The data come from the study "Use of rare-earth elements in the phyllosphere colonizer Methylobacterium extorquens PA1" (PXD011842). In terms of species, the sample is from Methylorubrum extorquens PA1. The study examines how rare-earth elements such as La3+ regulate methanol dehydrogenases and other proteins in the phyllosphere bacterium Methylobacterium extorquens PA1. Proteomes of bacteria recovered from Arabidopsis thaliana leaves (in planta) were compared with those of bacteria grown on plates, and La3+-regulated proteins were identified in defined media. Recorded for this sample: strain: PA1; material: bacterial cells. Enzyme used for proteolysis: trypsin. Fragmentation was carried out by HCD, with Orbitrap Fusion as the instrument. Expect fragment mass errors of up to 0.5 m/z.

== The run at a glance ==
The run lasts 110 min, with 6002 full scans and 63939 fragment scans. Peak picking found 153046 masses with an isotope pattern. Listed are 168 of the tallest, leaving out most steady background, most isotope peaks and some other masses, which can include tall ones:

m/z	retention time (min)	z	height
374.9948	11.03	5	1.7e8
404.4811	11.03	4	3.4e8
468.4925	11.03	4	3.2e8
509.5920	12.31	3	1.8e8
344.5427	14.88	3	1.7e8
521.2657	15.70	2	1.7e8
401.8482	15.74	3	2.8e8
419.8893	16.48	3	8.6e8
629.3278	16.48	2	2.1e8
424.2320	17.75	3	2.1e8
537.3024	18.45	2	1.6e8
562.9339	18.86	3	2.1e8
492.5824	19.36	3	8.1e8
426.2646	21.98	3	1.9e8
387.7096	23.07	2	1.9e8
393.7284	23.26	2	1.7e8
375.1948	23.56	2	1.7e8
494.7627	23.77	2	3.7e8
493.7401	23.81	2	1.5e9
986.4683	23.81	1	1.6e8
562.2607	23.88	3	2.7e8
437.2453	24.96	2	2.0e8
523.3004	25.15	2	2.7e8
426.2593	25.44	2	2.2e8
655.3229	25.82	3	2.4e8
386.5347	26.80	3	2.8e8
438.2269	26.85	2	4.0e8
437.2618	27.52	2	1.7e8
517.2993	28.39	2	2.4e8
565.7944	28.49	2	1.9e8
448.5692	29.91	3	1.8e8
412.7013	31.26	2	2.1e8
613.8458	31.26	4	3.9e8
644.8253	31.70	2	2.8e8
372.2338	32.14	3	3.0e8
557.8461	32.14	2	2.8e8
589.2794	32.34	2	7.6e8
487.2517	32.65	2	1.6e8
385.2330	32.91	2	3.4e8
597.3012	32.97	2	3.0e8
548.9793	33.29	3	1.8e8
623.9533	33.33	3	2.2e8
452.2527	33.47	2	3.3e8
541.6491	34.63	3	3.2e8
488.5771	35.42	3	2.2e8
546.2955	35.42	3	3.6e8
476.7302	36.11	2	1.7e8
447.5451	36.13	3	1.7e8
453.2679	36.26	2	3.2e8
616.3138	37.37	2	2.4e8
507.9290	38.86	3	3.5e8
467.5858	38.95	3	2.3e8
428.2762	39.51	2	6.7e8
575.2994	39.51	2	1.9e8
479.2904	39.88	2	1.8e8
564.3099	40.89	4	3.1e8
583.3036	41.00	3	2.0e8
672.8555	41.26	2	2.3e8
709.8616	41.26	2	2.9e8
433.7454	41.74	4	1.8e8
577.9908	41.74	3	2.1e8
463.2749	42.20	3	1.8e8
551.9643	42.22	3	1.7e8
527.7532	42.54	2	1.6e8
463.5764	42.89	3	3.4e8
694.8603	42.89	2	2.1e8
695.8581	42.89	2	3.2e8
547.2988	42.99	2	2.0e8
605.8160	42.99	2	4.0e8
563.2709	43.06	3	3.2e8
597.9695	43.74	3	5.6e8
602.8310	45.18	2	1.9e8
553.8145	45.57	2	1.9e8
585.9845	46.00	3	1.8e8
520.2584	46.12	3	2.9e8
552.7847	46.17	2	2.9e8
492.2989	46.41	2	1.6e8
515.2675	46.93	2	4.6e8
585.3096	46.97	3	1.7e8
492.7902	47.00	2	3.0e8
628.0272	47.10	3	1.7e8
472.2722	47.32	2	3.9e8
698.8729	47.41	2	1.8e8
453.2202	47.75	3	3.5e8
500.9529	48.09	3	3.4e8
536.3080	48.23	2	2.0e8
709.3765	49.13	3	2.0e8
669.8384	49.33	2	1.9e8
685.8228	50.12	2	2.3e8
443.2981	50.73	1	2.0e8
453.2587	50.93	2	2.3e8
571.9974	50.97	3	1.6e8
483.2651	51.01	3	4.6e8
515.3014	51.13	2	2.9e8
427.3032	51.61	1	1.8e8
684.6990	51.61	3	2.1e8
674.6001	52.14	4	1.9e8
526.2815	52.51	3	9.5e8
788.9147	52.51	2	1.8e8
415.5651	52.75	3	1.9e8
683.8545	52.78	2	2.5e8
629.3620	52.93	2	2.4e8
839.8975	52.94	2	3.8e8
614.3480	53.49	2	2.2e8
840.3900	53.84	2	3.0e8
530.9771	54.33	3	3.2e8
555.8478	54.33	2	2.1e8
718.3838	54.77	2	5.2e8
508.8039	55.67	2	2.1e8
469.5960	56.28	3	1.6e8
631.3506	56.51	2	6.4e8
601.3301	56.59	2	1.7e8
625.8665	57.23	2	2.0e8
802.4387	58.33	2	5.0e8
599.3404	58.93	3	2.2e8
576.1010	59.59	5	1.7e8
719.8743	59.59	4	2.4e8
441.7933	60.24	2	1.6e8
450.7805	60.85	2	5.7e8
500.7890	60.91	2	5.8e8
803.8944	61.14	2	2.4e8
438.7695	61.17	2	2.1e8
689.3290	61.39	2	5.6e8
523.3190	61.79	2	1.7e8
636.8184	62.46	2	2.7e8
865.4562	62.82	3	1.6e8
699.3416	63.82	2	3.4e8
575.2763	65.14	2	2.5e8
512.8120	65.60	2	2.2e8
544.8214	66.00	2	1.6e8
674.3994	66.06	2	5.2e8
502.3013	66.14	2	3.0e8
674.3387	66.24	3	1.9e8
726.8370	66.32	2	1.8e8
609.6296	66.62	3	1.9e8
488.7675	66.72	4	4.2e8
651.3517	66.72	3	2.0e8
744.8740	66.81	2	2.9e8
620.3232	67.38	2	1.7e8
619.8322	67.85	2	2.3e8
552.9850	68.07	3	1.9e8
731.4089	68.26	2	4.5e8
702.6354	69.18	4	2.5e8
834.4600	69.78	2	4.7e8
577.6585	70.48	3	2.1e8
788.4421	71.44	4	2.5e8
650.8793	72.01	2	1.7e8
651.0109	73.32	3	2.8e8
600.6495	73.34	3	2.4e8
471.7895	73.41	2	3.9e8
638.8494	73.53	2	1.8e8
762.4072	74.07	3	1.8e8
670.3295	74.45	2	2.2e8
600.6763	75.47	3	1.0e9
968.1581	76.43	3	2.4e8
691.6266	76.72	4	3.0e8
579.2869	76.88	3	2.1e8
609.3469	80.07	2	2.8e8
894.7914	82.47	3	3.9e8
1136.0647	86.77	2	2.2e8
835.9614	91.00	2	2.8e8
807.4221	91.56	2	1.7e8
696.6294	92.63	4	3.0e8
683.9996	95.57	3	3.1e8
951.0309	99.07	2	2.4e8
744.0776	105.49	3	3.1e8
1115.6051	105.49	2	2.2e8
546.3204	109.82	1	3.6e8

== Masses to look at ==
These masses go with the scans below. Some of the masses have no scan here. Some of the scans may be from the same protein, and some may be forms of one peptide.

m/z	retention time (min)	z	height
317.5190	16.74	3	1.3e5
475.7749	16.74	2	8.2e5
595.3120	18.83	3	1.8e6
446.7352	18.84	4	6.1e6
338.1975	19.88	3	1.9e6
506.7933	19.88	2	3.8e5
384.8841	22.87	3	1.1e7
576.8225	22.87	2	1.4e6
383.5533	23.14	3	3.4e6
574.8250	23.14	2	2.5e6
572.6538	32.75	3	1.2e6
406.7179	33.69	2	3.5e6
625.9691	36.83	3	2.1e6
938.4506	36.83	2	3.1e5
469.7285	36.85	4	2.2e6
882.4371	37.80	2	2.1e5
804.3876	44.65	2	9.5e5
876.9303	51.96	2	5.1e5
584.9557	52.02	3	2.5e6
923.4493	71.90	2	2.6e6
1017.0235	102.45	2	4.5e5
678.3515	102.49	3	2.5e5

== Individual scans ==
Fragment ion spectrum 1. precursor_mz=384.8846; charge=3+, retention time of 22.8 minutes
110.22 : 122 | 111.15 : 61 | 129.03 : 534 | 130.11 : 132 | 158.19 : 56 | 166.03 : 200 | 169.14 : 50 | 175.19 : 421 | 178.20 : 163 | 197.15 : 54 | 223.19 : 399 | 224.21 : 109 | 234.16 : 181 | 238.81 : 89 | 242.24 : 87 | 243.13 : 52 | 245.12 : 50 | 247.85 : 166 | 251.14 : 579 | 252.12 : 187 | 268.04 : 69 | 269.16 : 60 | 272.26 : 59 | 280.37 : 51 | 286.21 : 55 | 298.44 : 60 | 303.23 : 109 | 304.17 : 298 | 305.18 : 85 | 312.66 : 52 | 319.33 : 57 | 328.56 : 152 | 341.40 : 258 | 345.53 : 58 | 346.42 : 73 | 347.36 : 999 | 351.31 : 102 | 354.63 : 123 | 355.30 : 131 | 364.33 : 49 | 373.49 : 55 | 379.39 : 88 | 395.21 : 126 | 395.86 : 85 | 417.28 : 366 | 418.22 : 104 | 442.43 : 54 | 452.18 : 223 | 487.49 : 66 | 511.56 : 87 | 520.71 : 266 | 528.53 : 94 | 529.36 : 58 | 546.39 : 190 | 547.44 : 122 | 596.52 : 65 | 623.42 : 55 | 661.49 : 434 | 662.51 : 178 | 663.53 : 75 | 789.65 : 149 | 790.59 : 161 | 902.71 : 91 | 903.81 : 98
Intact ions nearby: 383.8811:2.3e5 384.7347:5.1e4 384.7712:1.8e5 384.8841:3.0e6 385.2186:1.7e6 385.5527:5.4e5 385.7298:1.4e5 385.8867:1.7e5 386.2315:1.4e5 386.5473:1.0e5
Potential peptides:
1. LHLKDEIER	99%
Peaks accounted for:
110.22 : 122 = H immonium | 111.15 : 61 = none | 129.03 : 534 = none | 130.11 : 132 = none | 158.19 : 56 = y(1)-NH3 | 166.03 : 200 = none | 169.14 : 50 = none | 175.19 : 421 = y(1) | 178.20 : 163 = none | 197.15 : 54 = none | 223.19 : 399 = a(2) | 224.21 : 109 = none | 234.16 : 181 = none | 238.81 : 89 = none | 242.24 : 87 = none | 243.13 : 52 = none | 245.12 : 50 = none | 247.85 : 166 = none | 251.14 : 579 = b(2) | 252.12 : 187 = none | 268.04 : 69 = none | 269.16 : 60 = none | 272.26 : 59 = none | 280.37 : 51 = none | 286.21 : 55 = y(2)-H2O | 298.44 : 60 = none | 303.23 : 109 = none | 304.17 : 298 = y(2) | 305.18 : 85 = none | 312.66 : 52 = none | 319.33 : 57 = none | 328.56 : 152 = none | 341.40 : 258 = none | 345.53 : 58 = none | 346.42 : 73 = none | 347.36 : 999 = y(8) 3+ | 351.31 : 102 = none | 354.63 : 123 = none | 355.30 : 131 = none | 364.33 : 49 = b(3) | 373.49 : 55 = none | 379.39 : 88 = none | 395.21 : 126 = y(6) 2+ | 395.86 : 85 = none | 417.28 : 366 = y(3) | 418.22 : 104 = y(3) isotope | 442.43 : 54 = none | 452.18 : 223 = y(7) 2+ | 487.49 : 66 = none | 511.56 : 87 = none | 520.71 : 266 = y(8) 2+ | 528.53 : 94 = none | 529.36 : 58 = none | 546.39 : 190 = y(4) | 547.44 : 122 = none | 596.52 : 65 = none | 623.42 : 55 = none | 661.49 : 434 = y(5) | 662.51 : 178 = y(5) isotope | 663.53 : 75 = none | 789.65 : 149 = none | 790.59 : 161 = none | 902.71 : 91 = none | 903.81 : 98 = none

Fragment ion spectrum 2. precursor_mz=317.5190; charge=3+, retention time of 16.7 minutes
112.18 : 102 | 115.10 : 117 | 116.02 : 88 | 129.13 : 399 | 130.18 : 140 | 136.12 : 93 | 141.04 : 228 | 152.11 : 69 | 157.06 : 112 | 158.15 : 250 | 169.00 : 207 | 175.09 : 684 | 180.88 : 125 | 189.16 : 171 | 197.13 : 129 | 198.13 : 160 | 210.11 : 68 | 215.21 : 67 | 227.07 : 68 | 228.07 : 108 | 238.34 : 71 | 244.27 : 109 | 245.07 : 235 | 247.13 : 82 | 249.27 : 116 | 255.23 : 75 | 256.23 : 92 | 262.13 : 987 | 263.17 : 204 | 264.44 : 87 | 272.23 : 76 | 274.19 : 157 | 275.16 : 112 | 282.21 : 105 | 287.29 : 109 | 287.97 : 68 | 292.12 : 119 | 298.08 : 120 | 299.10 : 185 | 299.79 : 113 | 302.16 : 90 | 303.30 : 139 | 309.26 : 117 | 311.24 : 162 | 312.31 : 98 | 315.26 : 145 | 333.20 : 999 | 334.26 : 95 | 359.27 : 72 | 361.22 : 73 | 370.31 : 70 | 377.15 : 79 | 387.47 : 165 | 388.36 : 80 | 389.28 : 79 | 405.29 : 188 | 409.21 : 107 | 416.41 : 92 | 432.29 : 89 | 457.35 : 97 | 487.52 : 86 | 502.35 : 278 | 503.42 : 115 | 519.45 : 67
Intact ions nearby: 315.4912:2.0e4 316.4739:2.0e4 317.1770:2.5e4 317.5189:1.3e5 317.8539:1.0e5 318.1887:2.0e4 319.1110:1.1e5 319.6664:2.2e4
Potential peptides:
1. KYINVASR	99%
Peaks accounted for:
112.18 : 102 = none | 115.10 : 117 = none | 116.02 : 88 = none | 129.13 : 399 = none | 130.18 : 140 = none | 136.12 : 93 = Y immonium | 141.04 : 228 = none | 152.11 : 69 = none | 157.06 : 112 = y(1)-H2O | 158.15 : 250 = none | 169.00 : 207 = none | 175.09 : 684 = y(1) | 180.88 : 125 = none | 189.16 : 171 = none | 197.13 : 129 = none | 198.13 : 160 = none | 210.11 : 68 = none | 215.21 : 67 = none | 227.07 : 68 = none | 228.07 : 108 = none | 238.34 : 71 = none | 244.27 : 109 = none | 245.07 : 235 = y(2)-NH3 | 247.13 : 82 = none | 249.27 : 116 = none | 255.23 : 75 = none | 256.23 : 92 = none | 262.13 : 987 = y(2) | 263.17 : 204 = none | 264.44 : 87 = none | 272.23 : 76 = none | 274.19 : 157 = none | 275.16 : 112 = none | 282.21 : 105 = none | 287.29 : 109 = none | 287.97 : 68 = none | 292.12 : 119 = b(2) | 298.08 : 120 = none | 299.10 : 185 = none | 299.79 : 113 = none | 302.16 : 90 = none | 303.30 : 139 = none | 309.26 : 117 = none | 311.24 : 162 = none | 312.31 : 98 = none | 315.26 : 145 = none | 333.20 : 999 = y(3) | 334.26 : 95 = none | 359.27 : 72 = none | 361.22 : 73 = none | 370.31 : 70 = none | 377.15 : 79 = a(3) | 387.47 : 165 = none | 388.36 : 80 = none | 389.28 : 79 = none | 405.29 : 188 = b(3) | 409.21 : 107 = none | 416.41 : 92 = none | 432.29 : 89 = y(4) | 457.35 : 97 = none | 487.52 : 86 = none | 502.35 : 278 = none | 503.42 : 115 = none | 519.45 : 67 = none

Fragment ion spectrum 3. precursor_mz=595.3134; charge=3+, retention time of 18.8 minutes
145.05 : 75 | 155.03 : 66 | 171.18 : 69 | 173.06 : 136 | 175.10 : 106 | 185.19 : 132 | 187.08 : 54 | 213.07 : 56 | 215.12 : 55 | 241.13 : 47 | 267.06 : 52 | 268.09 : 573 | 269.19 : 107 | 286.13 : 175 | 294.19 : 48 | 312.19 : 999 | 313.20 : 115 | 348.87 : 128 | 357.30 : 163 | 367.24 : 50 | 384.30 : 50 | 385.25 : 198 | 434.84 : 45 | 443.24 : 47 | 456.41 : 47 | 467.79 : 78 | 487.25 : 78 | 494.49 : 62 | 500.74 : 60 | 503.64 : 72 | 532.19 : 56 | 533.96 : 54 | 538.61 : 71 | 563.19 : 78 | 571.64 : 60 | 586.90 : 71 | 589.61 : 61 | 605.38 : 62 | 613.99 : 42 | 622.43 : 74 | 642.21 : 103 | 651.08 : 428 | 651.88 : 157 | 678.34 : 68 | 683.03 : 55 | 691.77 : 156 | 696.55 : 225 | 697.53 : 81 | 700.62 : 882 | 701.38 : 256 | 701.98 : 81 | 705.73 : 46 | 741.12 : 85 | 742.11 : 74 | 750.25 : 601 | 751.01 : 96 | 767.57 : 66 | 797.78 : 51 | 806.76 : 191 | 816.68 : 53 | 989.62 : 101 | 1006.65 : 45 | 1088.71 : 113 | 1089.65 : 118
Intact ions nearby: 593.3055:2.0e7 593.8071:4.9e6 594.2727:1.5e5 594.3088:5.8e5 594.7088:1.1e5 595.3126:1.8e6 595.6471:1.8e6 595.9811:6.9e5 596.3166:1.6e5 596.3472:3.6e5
Potential peptides:
1. ATLVVGTHTHAPTADHR	99%
Peaks accounted for:
145.05 : 75 = a(2) | 155.03 : 66 = b(2)-H2O | 171.18 : 69 = none | 173.06 : 136 = b(2) | 175.10 : 106 = y(1) | 185.19 : 132 = none | 187.08 : 54 = none | 213.07 : 56 = none | 215.12 : 55 = none | 241.13 : 47 = none | 267.06 : 52 = none | 268.09 : 573 = b(3)-H2O | 269.19 : 107 = none | 286.13 : 175 = b(3) | 294.19 : 48 = y(2)-H2O | 312.19 : 999 = y(2) | 313.20 : 115 = none | 348.87 : 128 = y(6) 2+ | 357.30 : 163 = none | 367.24 : 50 = b(4)-H2O | 384.30 : 50 = y(7) 2+ | 385.25 : 198 = b(4) | 434.84 : 45 = none | 443.24 : 47 = none | 456.41 : 47 = none | 467.79 : 78 = none | 487.25 : 78 = none | 494.49 : 62 = none | 500.74 : 60 = none | 503.64 : 72 = none | 532.19 : 56 = none | 533.96 : 54 = none | 538.61 : 71 = none | 563.19 : 78 = none | 571.64 : 60 = none | 586.90 : 71 = none | 589.61 : 61 = none | 605.38 : 62 = none | 613.99 : 42 = none | 622.43 : 74 = y(11) 2+ | 642.21 : 103 = none | 651.08 : 428 = y(12) 2+ | 651.88 : 157 = none | 678.34 : 68 = y(6)-H2O | 683.03 : 55 = none | 691.77 : 156 = none | 696.55 : 225 = none | 697.53 : 81 = none | 700.62 : 882 = y(13) 2+ | 701.38 : 256 = none | 701.98 : 81 = none | 705.73 : 46 = none | 741.12 : 85 = none | 742.11 : 74 = none | 750.25 : 601 = y(14) 2+ | 751.01 : 96 = none | 767.57 : 66 = none | 797.78 : 51 = none | 806.76 : 191 = y(15) 2+ | 816.68 : 53 = none | 989.62 : 101 = none | 1006.65 : 45 = none | 1088.71 : 113 = b(11) | 1089.65 : 118 = none

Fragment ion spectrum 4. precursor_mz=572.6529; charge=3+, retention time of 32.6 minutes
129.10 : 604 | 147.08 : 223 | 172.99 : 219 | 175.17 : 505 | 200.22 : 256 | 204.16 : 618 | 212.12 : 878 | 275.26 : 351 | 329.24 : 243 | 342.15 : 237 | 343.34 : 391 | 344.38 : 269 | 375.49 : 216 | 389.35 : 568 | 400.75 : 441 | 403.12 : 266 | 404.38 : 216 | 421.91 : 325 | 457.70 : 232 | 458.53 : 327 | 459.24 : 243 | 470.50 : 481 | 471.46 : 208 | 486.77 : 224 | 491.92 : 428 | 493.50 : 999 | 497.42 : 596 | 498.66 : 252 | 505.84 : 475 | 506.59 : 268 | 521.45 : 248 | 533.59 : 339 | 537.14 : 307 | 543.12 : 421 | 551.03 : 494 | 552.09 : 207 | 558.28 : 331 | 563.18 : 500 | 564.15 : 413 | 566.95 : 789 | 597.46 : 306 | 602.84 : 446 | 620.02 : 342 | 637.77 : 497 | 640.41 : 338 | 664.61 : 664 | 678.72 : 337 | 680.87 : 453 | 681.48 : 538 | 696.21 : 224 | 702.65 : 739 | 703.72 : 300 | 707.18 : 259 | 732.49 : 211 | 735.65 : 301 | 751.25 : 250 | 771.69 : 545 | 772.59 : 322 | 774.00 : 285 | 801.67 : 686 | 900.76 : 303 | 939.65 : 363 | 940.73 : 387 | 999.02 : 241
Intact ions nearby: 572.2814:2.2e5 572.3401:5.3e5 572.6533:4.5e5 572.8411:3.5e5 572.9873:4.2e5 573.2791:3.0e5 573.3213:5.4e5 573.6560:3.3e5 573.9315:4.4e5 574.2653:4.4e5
Potential peptides: unassigned

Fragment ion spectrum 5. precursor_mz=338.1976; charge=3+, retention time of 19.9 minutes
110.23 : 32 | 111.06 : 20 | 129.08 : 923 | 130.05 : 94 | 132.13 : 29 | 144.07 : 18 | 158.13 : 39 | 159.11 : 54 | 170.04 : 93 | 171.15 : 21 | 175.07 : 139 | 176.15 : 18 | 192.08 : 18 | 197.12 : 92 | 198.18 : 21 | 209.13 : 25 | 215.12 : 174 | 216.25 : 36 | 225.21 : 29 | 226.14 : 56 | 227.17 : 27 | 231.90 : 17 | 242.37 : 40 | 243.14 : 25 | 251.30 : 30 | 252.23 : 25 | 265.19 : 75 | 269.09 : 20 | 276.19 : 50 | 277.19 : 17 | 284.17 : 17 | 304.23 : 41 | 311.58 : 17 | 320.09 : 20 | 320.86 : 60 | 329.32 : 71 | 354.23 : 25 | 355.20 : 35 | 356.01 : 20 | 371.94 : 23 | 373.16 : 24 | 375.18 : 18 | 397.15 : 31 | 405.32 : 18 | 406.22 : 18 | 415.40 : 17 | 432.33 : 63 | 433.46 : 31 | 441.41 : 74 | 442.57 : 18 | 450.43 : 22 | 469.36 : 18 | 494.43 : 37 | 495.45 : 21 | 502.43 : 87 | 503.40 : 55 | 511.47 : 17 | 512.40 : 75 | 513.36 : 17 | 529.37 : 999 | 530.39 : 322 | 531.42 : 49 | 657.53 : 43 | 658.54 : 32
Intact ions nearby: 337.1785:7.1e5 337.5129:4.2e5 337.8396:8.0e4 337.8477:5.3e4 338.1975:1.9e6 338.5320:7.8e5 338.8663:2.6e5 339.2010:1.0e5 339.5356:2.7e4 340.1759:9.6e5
Potential peptides:
1. IELKPQER	99%
Peaks accounted for:
110.23 : 32 = none | 111.06 : 20 = none | 129.08 : 923 = none | 130.05 : 94 = none | 132.13 : 29 = none | 144.07 : 18 = none | 158.13 : 39 = y(1)-NH3 | 159.11 : 54 = none | 170.04 : 93 = none | 171.15 : 21 = none | 175.07 : 139 = y(1) | 176.15 : 18 = none | 192.08 : 18 = none | 197.12 : 92 = none | 198.18 : 21 = none | 209.13 : 25 = none | 215.12 : 174 = a(2) | 216.25 : 36 = none | 225.21 : 29 = b(2)-H2O | 226.14 : 56 = none | 227.17 : 27 = none | 231.90 : 17 = none | 242.37 : 40 = none | 243.14 : 25 = none | 251.30 : 30 = none | 252.23 : 25 = none | 265.19 : 75 = y(4) 2+ | 269.09 : 20 = none | 276.19 : 50 = none | 277.19 : 17 = none | 284.17 : 17 = none | 304.23 : 41 = y(2) | 311.58 : 17 = none | 320.09 : 20 = none | 320.86 : 60 = none | 329.32 : 71 = y(5) 2+ | 354.23 : 25 = none | 355.20 : 35 = none | 356.01 : 20 = none | 371.94 : 23 = none | 373.16 : 24 = none | 375.18 : 18 = none | 397.15 : 31 = none | 405.32 : 18 = none | 406.22 : 18 = none | 415.40 : 17 = none | 432.33 : 63 = y(3) | 433.46 : 31 = none | 441.41 : 74 = none | 442.57 : 18 = none | 450.43 : 22 = y(7) 2+ | 469.36 : 18 = none | 494.43 : 37 = none | 495.45 : 21 = none | 502.43 : 87 = none | 503.40 : 55 = none | 511.47 : 17 = none | 512.40 : 75 = none | 513.36 : 17 = none | 529.37 : 999 = y(4) | 530.39 : 322 = y(4) isotope | 531.42 : 49 = none | 657.53 : 43 = y(5) | 658.54 : 32 = none

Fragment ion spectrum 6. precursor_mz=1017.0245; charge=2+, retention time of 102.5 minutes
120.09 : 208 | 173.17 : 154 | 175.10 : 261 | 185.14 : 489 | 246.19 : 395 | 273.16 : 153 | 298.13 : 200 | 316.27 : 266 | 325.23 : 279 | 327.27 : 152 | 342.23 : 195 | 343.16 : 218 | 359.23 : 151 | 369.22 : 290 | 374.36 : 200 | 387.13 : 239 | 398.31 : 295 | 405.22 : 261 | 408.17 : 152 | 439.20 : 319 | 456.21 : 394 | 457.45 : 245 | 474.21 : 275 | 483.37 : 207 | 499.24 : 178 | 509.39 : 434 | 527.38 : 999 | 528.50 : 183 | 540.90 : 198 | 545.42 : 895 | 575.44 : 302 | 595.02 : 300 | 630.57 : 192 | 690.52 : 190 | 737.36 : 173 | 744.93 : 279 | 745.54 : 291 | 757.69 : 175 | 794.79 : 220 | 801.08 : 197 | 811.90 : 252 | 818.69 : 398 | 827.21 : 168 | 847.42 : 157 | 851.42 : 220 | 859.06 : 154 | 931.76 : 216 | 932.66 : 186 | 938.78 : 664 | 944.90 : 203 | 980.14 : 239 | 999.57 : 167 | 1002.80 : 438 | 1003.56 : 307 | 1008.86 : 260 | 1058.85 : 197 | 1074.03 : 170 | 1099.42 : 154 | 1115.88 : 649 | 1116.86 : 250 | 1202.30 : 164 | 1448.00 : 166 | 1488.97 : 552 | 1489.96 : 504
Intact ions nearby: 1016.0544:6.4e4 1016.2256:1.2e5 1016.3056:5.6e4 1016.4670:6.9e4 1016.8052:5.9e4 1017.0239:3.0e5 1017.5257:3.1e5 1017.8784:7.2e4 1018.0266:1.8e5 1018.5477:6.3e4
Potential peptides:
1. ASPSMAPYILAIQDELSAR	99%
Peaks accounted for:
120.09 : 208 = none | 173.17 : 154 = none | 175.10 : 261 = y(1) | 185.14 : 489 = none | 246.19 : 395 = y(2) | 273.16 : 153 = none | 298.13 : 200 = none | 316.27 : 266 = y(3)-NH3 | 325.23 : 279 = b(4)-H2O | 327.27 : 152 = none | 342.23 : 195 = none | 343.16 : 218 = b(4) | 359.23 : 151 = none | 369.22 : 290 = none | 374.36 : 200 = none | 387.13 : 239 = none | 398.31 : 295 = none | 405.22 : 261 = none | 408.17 : 152 = none | 439.20 : 319 = none | 456.21 : 394 = b(5)-H2O | 457.45 : 245 = none | 474.21 : 275 = b(5) | 483.37 : 207 = none | 499.24 : 178 = none | 509.39 : 434 = none | 527.38 : 999 = b(6)-H2O | 528.50 : 183 = b(6)-H2O isotope | 540.90 : 198 = none | 545.42 : 895 = b(6) | 575.44 : 302 = y(5) | 595.02 : 300 = none | 630.57 : 192 = none | 690.52 : 190 = y(6) | 737.36 : 173 = none | 744.93 : 279 = none | 745.54 : 291 = none | 757.69 : 175 = none | 794.79 : 220 = none | 801.08 : 197 = none | 811.90 : 252 = none | 818.69 : 398 = y(7) | 827.21 : 168 = none | 847.42 : 157 = none | 851.42 : 220 = none | 859.06 : 154 = none | 931.76 : 216 = y(8) | 932.66 : 186 = none | 938.78 : 664 = none | 944.90 : 203 = none | 980.14 : 239 = none | 999.57 : 167 = none | 1002.80 : 438 = y(9) | 1003.56 : 307 = none | 1008.86 : 260 = none | 1058.85 : 197 = none | 1074.03 : 170 = none | 1099.42 : 154 = none | 1115.88 : 649 = y(10) | 1116.86 : 250 = y(10) isotope | 1202.30 : 164 = none | 1448.00 : 166 = none | 1488.97 : 552 = y(13) | 1489.96 : 504 = y(13) isotope

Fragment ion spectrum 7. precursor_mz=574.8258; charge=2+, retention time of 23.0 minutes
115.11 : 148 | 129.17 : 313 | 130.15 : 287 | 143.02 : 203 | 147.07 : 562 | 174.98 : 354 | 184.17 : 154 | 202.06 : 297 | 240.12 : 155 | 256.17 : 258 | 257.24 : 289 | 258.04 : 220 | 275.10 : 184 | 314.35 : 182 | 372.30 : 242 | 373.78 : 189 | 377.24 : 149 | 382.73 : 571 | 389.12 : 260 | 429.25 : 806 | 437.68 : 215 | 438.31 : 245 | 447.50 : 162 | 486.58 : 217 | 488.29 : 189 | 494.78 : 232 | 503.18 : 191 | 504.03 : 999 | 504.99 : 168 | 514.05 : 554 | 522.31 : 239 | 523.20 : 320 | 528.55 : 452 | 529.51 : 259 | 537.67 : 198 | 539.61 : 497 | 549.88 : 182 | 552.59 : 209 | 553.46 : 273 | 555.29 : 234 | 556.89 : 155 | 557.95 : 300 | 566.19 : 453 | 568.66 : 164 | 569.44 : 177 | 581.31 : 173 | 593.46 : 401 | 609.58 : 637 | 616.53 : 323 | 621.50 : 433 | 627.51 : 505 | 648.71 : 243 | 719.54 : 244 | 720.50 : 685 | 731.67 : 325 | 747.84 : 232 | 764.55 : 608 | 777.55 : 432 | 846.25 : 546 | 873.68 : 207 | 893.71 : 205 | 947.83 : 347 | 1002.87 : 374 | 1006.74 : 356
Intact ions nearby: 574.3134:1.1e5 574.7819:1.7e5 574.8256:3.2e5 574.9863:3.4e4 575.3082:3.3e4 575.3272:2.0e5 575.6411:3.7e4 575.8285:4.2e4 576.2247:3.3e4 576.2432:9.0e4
Potential peptides:
1. AALEHVVGPQK	99%
Peaks accounted for:
115.11 : 148 = a(2) | 129.17 : 313 = y(1)-H2O | 130.15 : 287 = none | 143.02 : 203 = b(2) | 147.07 : 562 = y(1) | 174.98 : 354 = none | 184.17 : 154 = none | 202.06 : 297 = none | 240.12 : 155 = none | 256.17 : 258 = b(3) | 257.24 : 289 = y(2)-H2O | 258.04 : 220 = none | 275.10 : 184 = y(2) | 314.35 : 182 = y(6) 2+ | 372.30 : 242 = y(3) | 373.78 : 189 = none | 377.24 : 149 = none | 382.73 : 571 = y(7) 2+ | 389.12 : 260 = none | 429.25 : 806 = y(4) | 437.68 : 215 = none | 438.31 : 245 = none | 447.50 : 162 = y(8) 2+ | 486.58 : 217 = none | 488.29 : 189 = none | 494.78 : 232 = none | 503.18 : 191 = none | 504.03 : 999 = y(9) 2+ | 504.99 : 168 = none | 514.05 : 554 = none | 522.31 : 239 = b(5) | 523.20 : 320 = none | 528.55 : 452 = y(5) | 529.51 : 259 = none | 537.67 : 198 = none | 539.61 : 497 = y(10) 2+ | 549.88 : 182 = none | 552.59 : 209 = none | 553.46 : 273 = none | 555.29 : 234 = none | 556.89 : 155 = none | 557.95 : 300 = none | 566.19 : 453 = p-H2O 2+ | 568.66 : 164 = none | 569.44 : 177 = none | 581.31 : 173 = none | 593.46 : 401 = none | 609.58 : 637 = none | 616.53 : 323 = none | 621.50 : 433 = b(6) | 627.51 : 505 = y(6) | 648.71 : 243 = none | 719.54 : 244 = none | 720.50 : 685 = b(7) | 731.67 : 325 = none | 747.84 : 232 = none | 764.55 : 608 = y(7) | 777.55 : 432 = b(8) | 846.25 : 546 = none | 873.68 : 207 = none | 893.71 : 205 = y(8) | 947.83 : 347 = none | 1002.87 : 374 = none | 1006.74 : 356 = y(9)

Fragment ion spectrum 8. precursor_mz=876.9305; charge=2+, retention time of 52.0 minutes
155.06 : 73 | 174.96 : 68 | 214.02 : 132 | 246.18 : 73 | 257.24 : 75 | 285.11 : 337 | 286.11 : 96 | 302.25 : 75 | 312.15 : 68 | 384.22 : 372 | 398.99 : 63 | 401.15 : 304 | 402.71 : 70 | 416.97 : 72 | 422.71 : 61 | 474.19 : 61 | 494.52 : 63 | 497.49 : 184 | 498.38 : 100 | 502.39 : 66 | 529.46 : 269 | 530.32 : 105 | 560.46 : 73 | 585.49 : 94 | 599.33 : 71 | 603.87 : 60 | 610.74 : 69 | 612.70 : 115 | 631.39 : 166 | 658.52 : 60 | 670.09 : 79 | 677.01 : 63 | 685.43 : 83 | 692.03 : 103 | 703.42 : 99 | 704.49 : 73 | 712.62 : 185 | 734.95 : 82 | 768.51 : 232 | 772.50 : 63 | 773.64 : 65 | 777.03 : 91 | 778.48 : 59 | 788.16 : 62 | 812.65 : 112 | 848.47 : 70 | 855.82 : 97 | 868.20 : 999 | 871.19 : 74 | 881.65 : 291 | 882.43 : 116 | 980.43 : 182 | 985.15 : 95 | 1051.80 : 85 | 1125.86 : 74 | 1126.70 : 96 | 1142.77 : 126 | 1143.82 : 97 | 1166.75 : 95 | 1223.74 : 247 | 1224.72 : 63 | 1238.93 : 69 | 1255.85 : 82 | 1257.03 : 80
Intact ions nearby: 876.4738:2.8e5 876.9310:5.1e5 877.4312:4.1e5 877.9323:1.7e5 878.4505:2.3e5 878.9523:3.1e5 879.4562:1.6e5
Potential peptides:
1. EAESLGDAVLHAQEAGR	99%
Peaks accounted for:
155.06 : 73 = none | 174.96 : 68 = none | 214.02 : 132 = none | 246.18 : 73 = none | 257.24 : 75 = none | 285.11 : 337 = y(3)-H2O | 286.11 : 96 = none | 302.25 : 75 = a(3) | 312.15 : 68 = b(3)-H2O | 384.22 : 372 = none | 398.99 : 63 = none | 401.15 : 304 = none | 402.71 : 70 = none | 416.97 : 72 = none | 422.71 : 61 = none | 474.19 : 61 = none | 494.52 : 63 = none | 497.49 : 184 = none | 498.38 : 100 = none | 502.39 : 66 = a(5) | 529.46 : 269 = none | 530.32 : 105 = b(5) | 560.46 : 73 = y(5) | 585.49 : 94 = none | 599.33 : 71 = none | 603.87 : 60 = none | 610.74 : 69 = none | 612.70 : 115 = y(12) 2+ | 631.39 : 166 = y(6) | 658.52 : 60 = none | 670.09 : 79 = none | 677.01 : 63 = none | 685.43 : 83 = none | 692.03 : 103 = none | 703.42 : 99 = y(14)-H2O 2+ | 704.49 : 73 = none | 712.62 : 185 = y(14) 2+ | 734.95 : 82 = none | 768.51 : 232 = y(7) | 772.50 : 63 = none | 773.64 : 65 = none | 777.03 : 91 = y(15) 2+ | 778.48 : 59 = none | 788.16 : 62 = none | 812.65 : 112 = y(16) 2+ | 848.47 : 70 = none | 855.82 : 97 = none | 868.20 : 999 = p-H2O 2+ | 871.19 : 74 = none | 881.65 : 291 = y(8) | 882.43 : 116 = none | 980.43 : 182 = none | 985.15 : 95 = none | 1051.80 : 85 = y(10) | 1125.86 : 74 = none | 1126.70 : 96 = none | 1142.77 : 126 = none | 1143.82 : 97 = none | 1166.75 : 95 = y(11) | 1223.74 : 247 = y(12) | 1224.72 : 63 = y(12) isotope | 1238.93 : 69 = none | 1255.85 : 82 = none | 1257.03 : 80 = none

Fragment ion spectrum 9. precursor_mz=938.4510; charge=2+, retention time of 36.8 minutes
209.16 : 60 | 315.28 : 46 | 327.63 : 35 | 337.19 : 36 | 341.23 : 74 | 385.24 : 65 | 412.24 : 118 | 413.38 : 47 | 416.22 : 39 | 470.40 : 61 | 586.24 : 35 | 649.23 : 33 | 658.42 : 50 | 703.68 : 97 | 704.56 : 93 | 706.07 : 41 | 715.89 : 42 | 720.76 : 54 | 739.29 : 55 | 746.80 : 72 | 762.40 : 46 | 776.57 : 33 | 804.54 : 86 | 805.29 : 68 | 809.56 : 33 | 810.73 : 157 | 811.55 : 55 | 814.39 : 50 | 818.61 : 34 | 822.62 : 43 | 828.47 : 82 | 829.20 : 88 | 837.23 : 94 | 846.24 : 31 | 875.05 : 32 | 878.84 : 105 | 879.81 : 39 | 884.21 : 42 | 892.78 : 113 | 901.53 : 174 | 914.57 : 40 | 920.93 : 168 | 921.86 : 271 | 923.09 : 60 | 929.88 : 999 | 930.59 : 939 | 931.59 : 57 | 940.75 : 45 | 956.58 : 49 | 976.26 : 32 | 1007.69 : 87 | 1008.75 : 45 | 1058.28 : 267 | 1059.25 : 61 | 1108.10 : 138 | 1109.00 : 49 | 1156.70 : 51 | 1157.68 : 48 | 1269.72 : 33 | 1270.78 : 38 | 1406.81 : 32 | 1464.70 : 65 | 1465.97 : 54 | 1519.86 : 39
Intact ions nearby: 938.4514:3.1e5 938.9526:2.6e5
Potential peptides:
1. QLLDHLEASRDADAHQG	99%
Peaks accounted for:
209.16 : 60 = none | 315.28 : 46 = none | 327.63 : 35 = none | 337.19 : 36 = b(3)-H2O | 341.23 : 74 = y(3) | 385.24 : 65 = none | 412.24 : 118 = y(4) | 413.38 : 47 = none | 416.22 : 39 = none | 470.40 : 61 = b(4) | 586.24 : 35 = none | 649.23 : 33 = none | 658.42 : 50 = none | 703.68 : 97 = b(6)-NH3 or y(13) 2+ | 704.56 : 93 = none | 706.07 : 41 = none | 715.89 : 42 = none | 720.76 : 54 = none | 739.29 : 55 = none | 746.80 : 72 = none | 762.40 : 46 = none | 776.57 : 33 = none | 804.54 : 86 = none | 805.29 : 68 = none | 809.56 : 33 = none | 810.73 : 157 = none | 811.55 : 55 = none | 814.39 : 50 = none | 818.61 : 34 = none | 822.62 : 43 = none | 828.47 : 82 = none | 829.20 : 88 = none | 837.23 : 94 = b(15) 2+ | 846.24 : 31 = none | 875.05 : 32 = none | 878.84 : 105 = none | 879.81 : 39 = none | 884.21 : 42 = none | 892.78 : 113 = none | 901.53 : 174 = none | 914.57 : 40 = none | 920.93 : 168 = none | 921.86 : 271 = none | 923.09 : 60 = none | 929.88 : 999 = p-H2O 2+ | 930.59 : 939 = none | 931.59 : 57 = none | 940.75 : 45 = none | 956.58 : 49 = y(9) | 976.26 : 32 = none | 1007.69 : 87 = b(9) | 1008.75 : 45 = b(9) isotope | 1058.28 : 267 = none | 1059.25 : 61 = none | 1108.10 : 138 = none | 1109.00 : 49 = none | 1156.70 : 51 = y(11) | 1157.68 : 48 = none | 1269.72 : 33 = y(12) | 1270.78 : 38 = none | 1406.81 : 32 = y(13) | 1464.70 : 65 = b(13) | 1465.97 : 54 = none | 1519.86 : 39 = none

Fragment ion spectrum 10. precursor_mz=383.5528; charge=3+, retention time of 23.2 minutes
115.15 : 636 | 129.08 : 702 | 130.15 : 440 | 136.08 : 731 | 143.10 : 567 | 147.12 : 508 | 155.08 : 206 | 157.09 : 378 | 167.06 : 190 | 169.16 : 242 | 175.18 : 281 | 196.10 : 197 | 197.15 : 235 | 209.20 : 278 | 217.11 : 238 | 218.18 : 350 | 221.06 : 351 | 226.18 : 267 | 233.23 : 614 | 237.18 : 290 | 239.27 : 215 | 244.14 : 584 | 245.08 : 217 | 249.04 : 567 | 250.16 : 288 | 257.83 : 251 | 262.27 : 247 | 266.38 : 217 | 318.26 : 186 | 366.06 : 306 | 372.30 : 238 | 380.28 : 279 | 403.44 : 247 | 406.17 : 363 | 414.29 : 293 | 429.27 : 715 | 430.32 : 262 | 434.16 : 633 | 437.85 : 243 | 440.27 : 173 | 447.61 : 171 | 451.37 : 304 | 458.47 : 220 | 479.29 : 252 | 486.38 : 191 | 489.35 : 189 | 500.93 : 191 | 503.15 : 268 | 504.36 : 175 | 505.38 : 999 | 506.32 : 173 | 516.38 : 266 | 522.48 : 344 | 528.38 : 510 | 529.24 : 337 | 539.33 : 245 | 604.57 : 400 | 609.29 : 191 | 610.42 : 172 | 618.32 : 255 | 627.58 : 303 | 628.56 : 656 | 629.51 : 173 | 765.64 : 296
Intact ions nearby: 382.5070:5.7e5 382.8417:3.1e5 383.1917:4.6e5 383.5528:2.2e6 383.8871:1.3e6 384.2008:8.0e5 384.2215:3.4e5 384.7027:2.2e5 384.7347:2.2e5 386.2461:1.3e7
Same neutral mass as scan 7, in a different charge state and at about the same time. Shared peaks include that scan's b(2), y(1), y(3), y(4), y(5), y(8) 2+ and y(10) 2+.
Potential peptides:
1. AALEHVVGPQK	99%
Peaks accounted for:
115.15 : 636 = a(2) | 129.08 : 702 = none | 130.15 : 440 = none | 136.08 : 731 = none | 143.10 : 567 = b(2) | 147.12 : 508 = y(1) | 155.08 : 206 = none | 157.09 : 378 = none | 167.06 : 190 = none | 169.16 : 242 = none | 175.18 : 281 = none | 196.10 : 197 = none | 197.15 : 235 = none | 209.20 : 278 = none | 217.11 : 238 = none | 218.18 : 350 = none | 221.06 : 351 = none | 226.18 : 267 = none | 233.23 : 614 = none | 237.18 : 290 = none | 239.27 : 215 = none | 244.14 : 584 = none | 245.08 : 217 = none | 249.04 : 567 = none | 250.16 : 288 = none | 257.83 : 251 = none | 262.27 : 247 = none | 266.38 : 217 = none | 318.26 : 186 = none | 366.06 : 306 = none | 372.30 : 238 = y(3) | 380.28 : 279 = b(8)-H2O 2+ | 403.44 : 247 = none | 406.17 : 363 = none | 414.29 : 293 = none | 429.27 : 715 = y(4) | 430.32 : 262 = y(4) isotope | 434.16 : 633 = none | 437.85 : 243 = b(9) 2+ | 440.27 : 173 = none | 447.61 : 171 = y(8) 2+ | 451.37 : 304 = none | 458.47 : 220 = none | 479.29 : 252 = none | 486.38 : 191 = none | 489.35 : 189 = none | 500.93 : 191 = none | 503.15 : 268 = none | 504.36 : 175 = none | 505.38 : 999 = none | 506.32 : 173 = none | 516.38 : 266 = none | 522.48 : 344 = none | 528.38 : 510 = y(5) | 529.24 : 337 = none | 539.33 : 245 = y(10) 2+ | 604.57 : 400 = none | 609.29 : 191 = none | 610.42 : 172 = none | 618.32 : 255 = none | 627.58 : 303 = none | 628.56 : 656 = none | 629.51 : 173 = none | 765.64 : 296 = none

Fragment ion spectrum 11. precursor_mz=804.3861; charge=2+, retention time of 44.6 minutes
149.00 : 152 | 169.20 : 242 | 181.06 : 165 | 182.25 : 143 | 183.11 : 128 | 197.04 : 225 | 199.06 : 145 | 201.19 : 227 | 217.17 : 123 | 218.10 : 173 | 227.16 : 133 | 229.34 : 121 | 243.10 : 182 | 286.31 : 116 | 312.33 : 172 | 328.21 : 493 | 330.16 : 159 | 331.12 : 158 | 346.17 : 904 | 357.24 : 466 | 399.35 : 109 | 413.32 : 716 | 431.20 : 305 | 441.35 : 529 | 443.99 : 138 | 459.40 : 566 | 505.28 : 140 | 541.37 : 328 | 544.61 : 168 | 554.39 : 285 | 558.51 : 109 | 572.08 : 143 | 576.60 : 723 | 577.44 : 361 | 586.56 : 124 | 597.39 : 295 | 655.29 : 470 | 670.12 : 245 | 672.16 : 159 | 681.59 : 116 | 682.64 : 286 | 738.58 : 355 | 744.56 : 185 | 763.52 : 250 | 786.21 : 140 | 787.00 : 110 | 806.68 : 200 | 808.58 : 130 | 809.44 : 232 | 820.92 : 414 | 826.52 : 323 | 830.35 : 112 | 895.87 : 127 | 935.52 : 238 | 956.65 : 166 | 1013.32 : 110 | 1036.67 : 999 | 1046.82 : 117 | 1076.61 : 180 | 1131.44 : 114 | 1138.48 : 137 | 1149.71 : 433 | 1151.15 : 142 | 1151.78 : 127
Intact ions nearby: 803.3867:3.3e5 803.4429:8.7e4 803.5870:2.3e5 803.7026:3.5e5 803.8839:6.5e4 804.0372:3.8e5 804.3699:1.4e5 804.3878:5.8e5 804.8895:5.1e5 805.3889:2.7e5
Potential peptides:
1. ESEIITETEADTAAK	99%
Peaks accounted for:
149.00 : 152 = none | 169.20 : 242 = none | 181.06 : 165 = none | 182.25 : 143 = none | 183.11 : 128 = none | 197.04 : 225 = none | 199.06 : 145 = b(2)-H2O | 201.19 : 227 = y(2)-NH3 | 217.17 : 123 = b(2) | 218.10 : 173 = y(2) | 227.16 : 133 = none | 229.34 : 121 = none | 243.10 : 182 = none | 286.31 : 116 = none | 312.33 : 172 = none | 328.21 : 493 = b(3)-H2O | 330.16 : 159 = none | 331.12 : 158 = none | 346.17 : 904 = b(3) | 357.24 : 466 = none | 399.35 : 109 = none | 413.32 : 716 = none | 431.20 : 305 = none | 441.35 : 529 = b(4)-H2O | 443.99 : 138 = none | 459.40 : 566 = b(4) | 505.28 : 140 = y(5) | 541.37 : 328 = none | 544.61 : 168 = none | 554.39 : 285 = b(5)-H2O | 558.51 : 109 = y(6)-H2O | 572.08 : 143 = none | 576.60 : 723 = y(6) | 577.44 : 361 = y(6) isotope | 586.56 : 124 = none | 597.39 : 295 = none | 655.29 : 470 = none | 670.12 : 245 = none | 672.16 : 159 = none | 681.59 : 116 = none | 682.64 : 286 = none | 738.58 : 355 = none | 744.56 : 185 = none | 763.52 : 250 = none | 786.21 : 140 = none | 787.00 : 110 = none | 806.68 : 200 = y(8) | 808.58 : 130 = none | 809.44 : 232 = none | 820.92 : 414 = none | 826.52 : 323 = none | 830.35 : 112 = none | 895.87 : 127 = none | 935.52 : 238 = y(9) | 956.65 : 166 = none | 1013.32 : 110 = none | 1036.67 : 999 = y(10) | 1046.82 : 117 = none | 1076.61 : 180 = none | 1131.44 : 114 = none | 1138.48 : 137 = none | 1149.71 : 433 = y(11) | 1151.15 : 142 = none | 1151.78 : 127 = none

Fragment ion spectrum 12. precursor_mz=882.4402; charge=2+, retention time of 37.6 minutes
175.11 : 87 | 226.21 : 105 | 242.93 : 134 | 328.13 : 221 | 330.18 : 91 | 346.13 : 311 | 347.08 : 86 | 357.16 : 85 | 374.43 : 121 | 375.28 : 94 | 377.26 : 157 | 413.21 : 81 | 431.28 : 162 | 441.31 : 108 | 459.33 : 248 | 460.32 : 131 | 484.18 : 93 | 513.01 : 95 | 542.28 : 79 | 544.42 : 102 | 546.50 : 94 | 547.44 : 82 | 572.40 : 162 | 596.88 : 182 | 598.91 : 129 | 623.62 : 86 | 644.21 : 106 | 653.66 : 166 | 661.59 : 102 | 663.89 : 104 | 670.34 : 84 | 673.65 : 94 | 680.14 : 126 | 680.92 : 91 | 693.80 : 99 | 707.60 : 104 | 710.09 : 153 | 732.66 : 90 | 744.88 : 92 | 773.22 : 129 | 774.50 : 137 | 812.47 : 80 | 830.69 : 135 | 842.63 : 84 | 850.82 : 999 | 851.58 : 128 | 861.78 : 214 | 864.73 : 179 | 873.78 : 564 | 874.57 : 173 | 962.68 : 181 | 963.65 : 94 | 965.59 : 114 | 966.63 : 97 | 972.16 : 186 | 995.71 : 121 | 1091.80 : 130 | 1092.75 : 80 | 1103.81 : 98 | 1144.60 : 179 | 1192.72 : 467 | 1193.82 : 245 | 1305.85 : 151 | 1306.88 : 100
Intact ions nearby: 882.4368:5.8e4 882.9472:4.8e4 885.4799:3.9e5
Relative to scan 11, the neutral mass is about 156.11 Da heavier. Shared peaks include that scan's b(3) and b(4). Shifted by that mass: that scan's y(2) to 374.43 (y(3) here), y(5) to 661.59 (y(6) here), y(6) to 732.66 (y(7) here), y(8) to 962.68 (y(9) here), y(9) to 1091.80 (y(10) here).
Potential peptides:
1. ESEIITETEADTAAKR	99%
Peaks accounted for:
175.11 : 87 = none | 226.21 : 105 = none | 242.93 : 134 = none | 328.13 : 221 = none | 330.18 : 91 = none | 346.13 : 311 = b(3) | 347.08 : 86 = none | 357.16 : 85 = none | 374.43 : 121 = y(3) | 375.28 : 94 = none | 377.26 : 157 = none | 413.21 : 81 = none | 431.28 : 162 = a(4) or y(8) 2+ | 441.31 : 108 = b(4)-H2O | 459.33 : 248 = b(4) | 460.32 : 131 = none | 484.18 : 93 = none | 513.01 : 95 = none | 542.28 : 79 = none | 544.42 : 102 = a(5) | 546.50 : 94 = y(5) | 547.44 : 82 = none | 572.40 : 162 = b(5) | 596.88 : 182 = none | 598.91 : 129 = none | 623.62 : 86 = none | 644.21 : 106 = none | 653.66 : 166 = y(12) 2+ | 661.59 : 102 = y(6) | 663.89 : 104 = none | 670.34 : 84 = none | 673.65 : 94 = none | 680.14 : 126 = none | 680.92 : 91 = none | 693.80 : 99 = none | 707.60 : 104 = none | 710.09 : 153 = y(13) 2+ | 732.66 : 90 = y(7) | 744.88 : 92 = none | 773.22 : 129 = none | 774.50 : 137 = a(7) or y(14) 2+ | 812.47 : 80 = none | 830.69 : 135 = none | 842.63 : 84 = none | 850.82 : 999 = none | 851.58 : 128 = none | 861.78 : 214 = none | 864.73 : 179 = none | 873.78 : 564 = p-H2O 2+ | 874.57 : 173 = none | 962.68 : 181 = y(9) | 963.65 : 94 = y(9) isotope | 965.59 : 114 = none | 966.63 : 97 = none | 972.16 : 186 = none | 995.71 : 121 = none | 1091.80 : 130 = y(10) | 1092.75 : 80 = y(10) isotope | 1103.81 : 98 = none | 1144.60 : 179 = none | 1192.72 : 467 = y(11) | 1193.82 : 245 = y(11) isotope | 1305.85 : 151 = y(12) | 1306.88 : 100 = y(12) isotope

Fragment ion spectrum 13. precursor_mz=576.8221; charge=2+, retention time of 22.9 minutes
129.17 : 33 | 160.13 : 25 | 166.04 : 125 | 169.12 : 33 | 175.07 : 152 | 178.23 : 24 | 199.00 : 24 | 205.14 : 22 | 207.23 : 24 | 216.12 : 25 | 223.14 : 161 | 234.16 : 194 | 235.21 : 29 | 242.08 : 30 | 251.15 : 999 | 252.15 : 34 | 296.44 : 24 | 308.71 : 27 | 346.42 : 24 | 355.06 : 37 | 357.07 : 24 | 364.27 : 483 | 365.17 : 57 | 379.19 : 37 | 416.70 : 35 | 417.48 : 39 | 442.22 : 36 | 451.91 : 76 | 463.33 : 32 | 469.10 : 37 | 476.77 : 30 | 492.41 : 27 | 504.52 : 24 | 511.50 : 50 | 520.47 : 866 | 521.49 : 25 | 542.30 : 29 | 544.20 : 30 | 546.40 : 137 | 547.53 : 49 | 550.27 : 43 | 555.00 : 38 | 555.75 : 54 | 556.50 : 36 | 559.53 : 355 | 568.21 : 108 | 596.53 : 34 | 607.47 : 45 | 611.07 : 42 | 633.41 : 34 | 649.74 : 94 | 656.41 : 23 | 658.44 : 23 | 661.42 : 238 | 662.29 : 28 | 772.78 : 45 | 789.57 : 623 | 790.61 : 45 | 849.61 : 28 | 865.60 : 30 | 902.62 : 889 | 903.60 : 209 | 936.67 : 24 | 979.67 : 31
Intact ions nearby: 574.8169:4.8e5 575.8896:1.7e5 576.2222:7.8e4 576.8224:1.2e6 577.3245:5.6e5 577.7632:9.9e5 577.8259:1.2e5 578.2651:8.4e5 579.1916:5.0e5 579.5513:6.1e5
Same neutral mass as scan 1, in a different charge state and at about the same time. The peaks in common include scan 1's b(2), b(3), y(1), y(3), y(4), y(5) and y(8) 2+.
Potential peptides:
1. LHLKDEIER	99%
Peaks accounted for:
129.17 : 33 = none | 160.13 : 25 = none | 166.04 : 125 = none | 169.12 : 33 = none | 175.07 : 152 = y(1) | 178.23 : 24 = none | 199.00 : 24 = none | 205.14 : 22 = none | 207.23 : 24 = none | 216.12 : 25 = none | 223.14 : 161 = a(2) | 234.16 : 194 = none | 235.21 : 29 = none | 242.08 : 30 = none | 251.15 : 999 = b(2) | 252.15 : 34 = none | 296.44 : 24 = none | 308.71 : 27 = none | 346.42 : 24 = none | 355.06 : 37 = none | 357.07 : 24 = none | 364.27 : 483 = b(3) | 365.17 : 57 = b(3) isotope | 379.19 : 37 = none | 416.70 : 35 = none | 417.48 : 39 = y(3) | 442.22 : 36 = none | 451.91 : 76 = none | 463.33 : 32 = none | 469.10 : 37 = none | 476.77 : 30 = none | 492.41 : 27 = b(4) | 504.52 : 24 = none | 511.50 : 50 = none | 520.47 : 866 = y(8) 2+ | 521.49 : 25 = none | 542.30 : 29 = none | 544.20 : 30 = none | 546.40 : 137 = y(4) | 547.53 : 49 = y(4) isotope | 550.27 : 43 = none | 555.00 : 38 = none | 555.75 : 54 = none | 556.50 : 36 = none | 559.53 : 355 = none | 568.21 : 108 = p-H2O 2+ | 596.53 : 34 = none | 607.47 : 45 = b(5) | 611.07 : 42 = none | 633.41 : 34 = none | 649.74 : 94 = none | 656.41 : 23 = none | 658.44 : 23 = none | 661.42 : 238 = y(5) | 662.29 : 28 = y(5) isotope | 772.78 : 45 = none | 789.57 : 623 = y(6) | 790.61 : 45 = y(6) isotope | 849.61 : 28 = b(7) | 865.60 : 30 = none | 902.62 : 889 = y(7) | 903.60 : 209 = y(7) isotope | 936.67 : 24 = none | 979.67 : 31 = none

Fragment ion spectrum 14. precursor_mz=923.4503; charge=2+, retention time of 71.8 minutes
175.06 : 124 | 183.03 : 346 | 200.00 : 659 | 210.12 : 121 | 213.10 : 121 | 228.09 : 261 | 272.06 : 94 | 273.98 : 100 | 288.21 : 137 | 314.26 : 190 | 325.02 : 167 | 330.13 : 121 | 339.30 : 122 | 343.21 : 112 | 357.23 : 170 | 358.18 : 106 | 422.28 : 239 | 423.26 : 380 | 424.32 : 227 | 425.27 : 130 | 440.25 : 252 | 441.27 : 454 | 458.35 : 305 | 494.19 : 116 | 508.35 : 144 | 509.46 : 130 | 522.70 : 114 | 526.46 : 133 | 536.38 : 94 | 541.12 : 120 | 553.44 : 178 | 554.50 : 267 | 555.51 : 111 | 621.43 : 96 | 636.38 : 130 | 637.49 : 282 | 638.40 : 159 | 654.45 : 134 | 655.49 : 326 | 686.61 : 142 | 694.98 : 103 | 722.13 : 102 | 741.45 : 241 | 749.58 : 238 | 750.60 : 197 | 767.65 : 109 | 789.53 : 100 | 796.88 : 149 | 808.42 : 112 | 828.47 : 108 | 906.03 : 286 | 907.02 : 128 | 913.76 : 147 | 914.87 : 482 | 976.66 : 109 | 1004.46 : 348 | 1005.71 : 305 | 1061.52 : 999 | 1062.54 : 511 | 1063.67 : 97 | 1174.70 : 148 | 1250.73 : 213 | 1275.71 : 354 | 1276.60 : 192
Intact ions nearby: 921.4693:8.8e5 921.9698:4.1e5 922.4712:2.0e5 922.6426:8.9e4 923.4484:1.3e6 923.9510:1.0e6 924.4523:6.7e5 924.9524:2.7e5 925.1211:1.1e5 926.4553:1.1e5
Potential peptides:
1. QVETITIGPEDDMELR	99%
Peaks accounted for:
175.06 : 124 = y(1) | 183.03 : 346 = none | 200.00 : 659 = a(2) | 210.12 : 121 = b(2)-H2O | 213.10 : 121 = none | 228.09 : 261 = b(2) | 272.06 : 94 = none | 273.98 : 100 = none | 288.21 : 137 = y(2) | 314.26 : 190 = none | 325.02 : 167 = none | 330.13 : 121 = none | 339.30 : 122 = b(3)-H2O | 343.21 : 112 = none | 357.23 : 170 = b(3) | 358.18 : 106 = none | 422.28 : 239 = none | 423.26 : 380 = none | 424.32 : 227 = none | 425.27 : 130 = none | 440.25 : 252 = b(4)-H2O | 441.27 : 454 = b(4)-NH3 | 458.35 : 305 = b(4) | 494.19 : 116 = none | 508.35 : 144 = none | 509.46 : 130 = none | 522.70 : 114 = none | 526.46 : 133 = none | 536.38 : 94 = none | 541.12 : 120 = none | 553.44 : 178 = b(5)-H2O | 554.50 : 267 = b(5)-NH3 | 555.51 : 111 = b(5)-NH3 isotope | 621.43 : 96 = none | 636.38 : 130 = none | 637.49 : 282 = none | 638.40 : 159 = none | 654.45 : 134 = b(6)-H2O | 655.49 : 326 = b(6)-NH3 | 686.61 : 142 = none | 694.98 : 103 = y(12) 2+ | 722.13 : 102 = none | 741.45 : 241 = none | 749.58 : 238 = none | 750.60 : 197 = none | 767.65 : 109 = none | 789.53 : 100 = none | 796.88 : 149 = none | 808.42 : 112 = none | 828.47 : 108 = none | 906.03 : 286 = none | 907.02 : 128 = none | 913.76 : 147 = none | 914.87 : 482 = p-H2O 2+ | 976.66 : 109 = none | 1004.46 : 348 = y(8) | 1005.71 : 305 = none | 1061.52 : 999 = y(9) | 1062.54 : 511 = y(9) isotope | 1063.67 : 97 = none | 1174.70 : 148 = y(10) | 1250.73 : 213 = none | 1275.71 : 354 = y(11) | 1276.60 : 192 = y(11) isotope

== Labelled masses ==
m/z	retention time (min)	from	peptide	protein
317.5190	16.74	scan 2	KYINVASR	PTS fructose transporter subunit IIA (A0A1S1P2A8)
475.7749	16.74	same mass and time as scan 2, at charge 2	KYINVASR	PTS fructose transporter subunit IIA (A0A1S1P2A8)
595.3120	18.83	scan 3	ATLVVGTHTHAPTADHR	TIGR00282 family metallophosphoesterase (A0AAX3WLG8)
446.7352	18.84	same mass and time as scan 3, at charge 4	ATLVVGTHTHAPTADHR	TIGR00282 family metallophosphoesterase (A0AAX3WLG8)
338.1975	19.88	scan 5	IELKPQER	Putative flagellar FlbT family protein (A0A1P8QJ38)
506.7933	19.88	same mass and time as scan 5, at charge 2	IELKPQER	Putative flagellar FlbT family protein (A0A1P8QJ38)
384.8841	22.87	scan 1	LHLKDEIER	DUF465 domain-containing protein (A0A1S1P3E3)
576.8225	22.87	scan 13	LHLKDEIER	DUF465 domain-containing protein (A0A1S1P3E3)
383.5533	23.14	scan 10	AALEHVVGPQK	PTS fructose transporter subunit IIA (A0A1S1P2A8)
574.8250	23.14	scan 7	AALEHVVGPQK	PTS fructose transporter subunit IIA (A0A1S1P2A8)
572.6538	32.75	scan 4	unknown	-
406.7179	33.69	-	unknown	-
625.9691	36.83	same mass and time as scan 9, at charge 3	QLLDHLEASRDADAHQG	Putative flagellar FlbT family protein (A0A1P8QJ38)
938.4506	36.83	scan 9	QLLDHLEASRDADAHQG	Putative flagellar FlbT family protein (A0A1P8QJ38)
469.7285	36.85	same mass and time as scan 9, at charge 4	QLLDHLEASRDADAHQG	Putative flagellar FlbT family protein (A0A1P8QJ38)
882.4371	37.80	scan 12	ESEIITETEADTAAKR	Putative flagellar FlbT family protein (A0A1P8QJ38)
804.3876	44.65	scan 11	ESEIITETEADTAAK	Putative flagellar FlbT family protein (A0A1P8QJ38)
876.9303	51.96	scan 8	EAESLGDAVLHAQEAGR	PTS fructose transporter subunit IIA (A0A1S1P2A8)
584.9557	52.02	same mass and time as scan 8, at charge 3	EAESLGDAVLHAQEAGR	PTS fructose transporter subunit IIA (A0A1S1P2A8)
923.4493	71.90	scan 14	QVETITIGPEDDMELR	PTS fructose transporter subunit IIA (A0A1S1P2A8)
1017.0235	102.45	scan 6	ASPSMAPYILAIQDELSAR	Putative flagellar FlbT family protein (A0A1P8QJ38)
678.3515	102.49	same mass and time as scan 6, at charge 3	ASPSMAPYILAIQDELSAR	Putative flagellar FlbT family protein (A0A1P8QJ38)

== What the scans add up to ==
- Scans 2, 7, 8, 10 and 14: 4 peptides of PTS fructose transporter subunit IIA (BK022_20445, A0A1S1P2A8, Methylorubrum extorquens). These scans cover residues 18-44 and 104-128 of its 133 residues.
- Scans 5, 6, 9, 11 and 12: 5 peptides of Putative flagellar FlbT family protein (TK0001_4874, A0A1P8QJ38, Methylorubrum extorquens). These scans cover residues 5-12, 40-55, 86-104 and 122-138 of its 138 residues.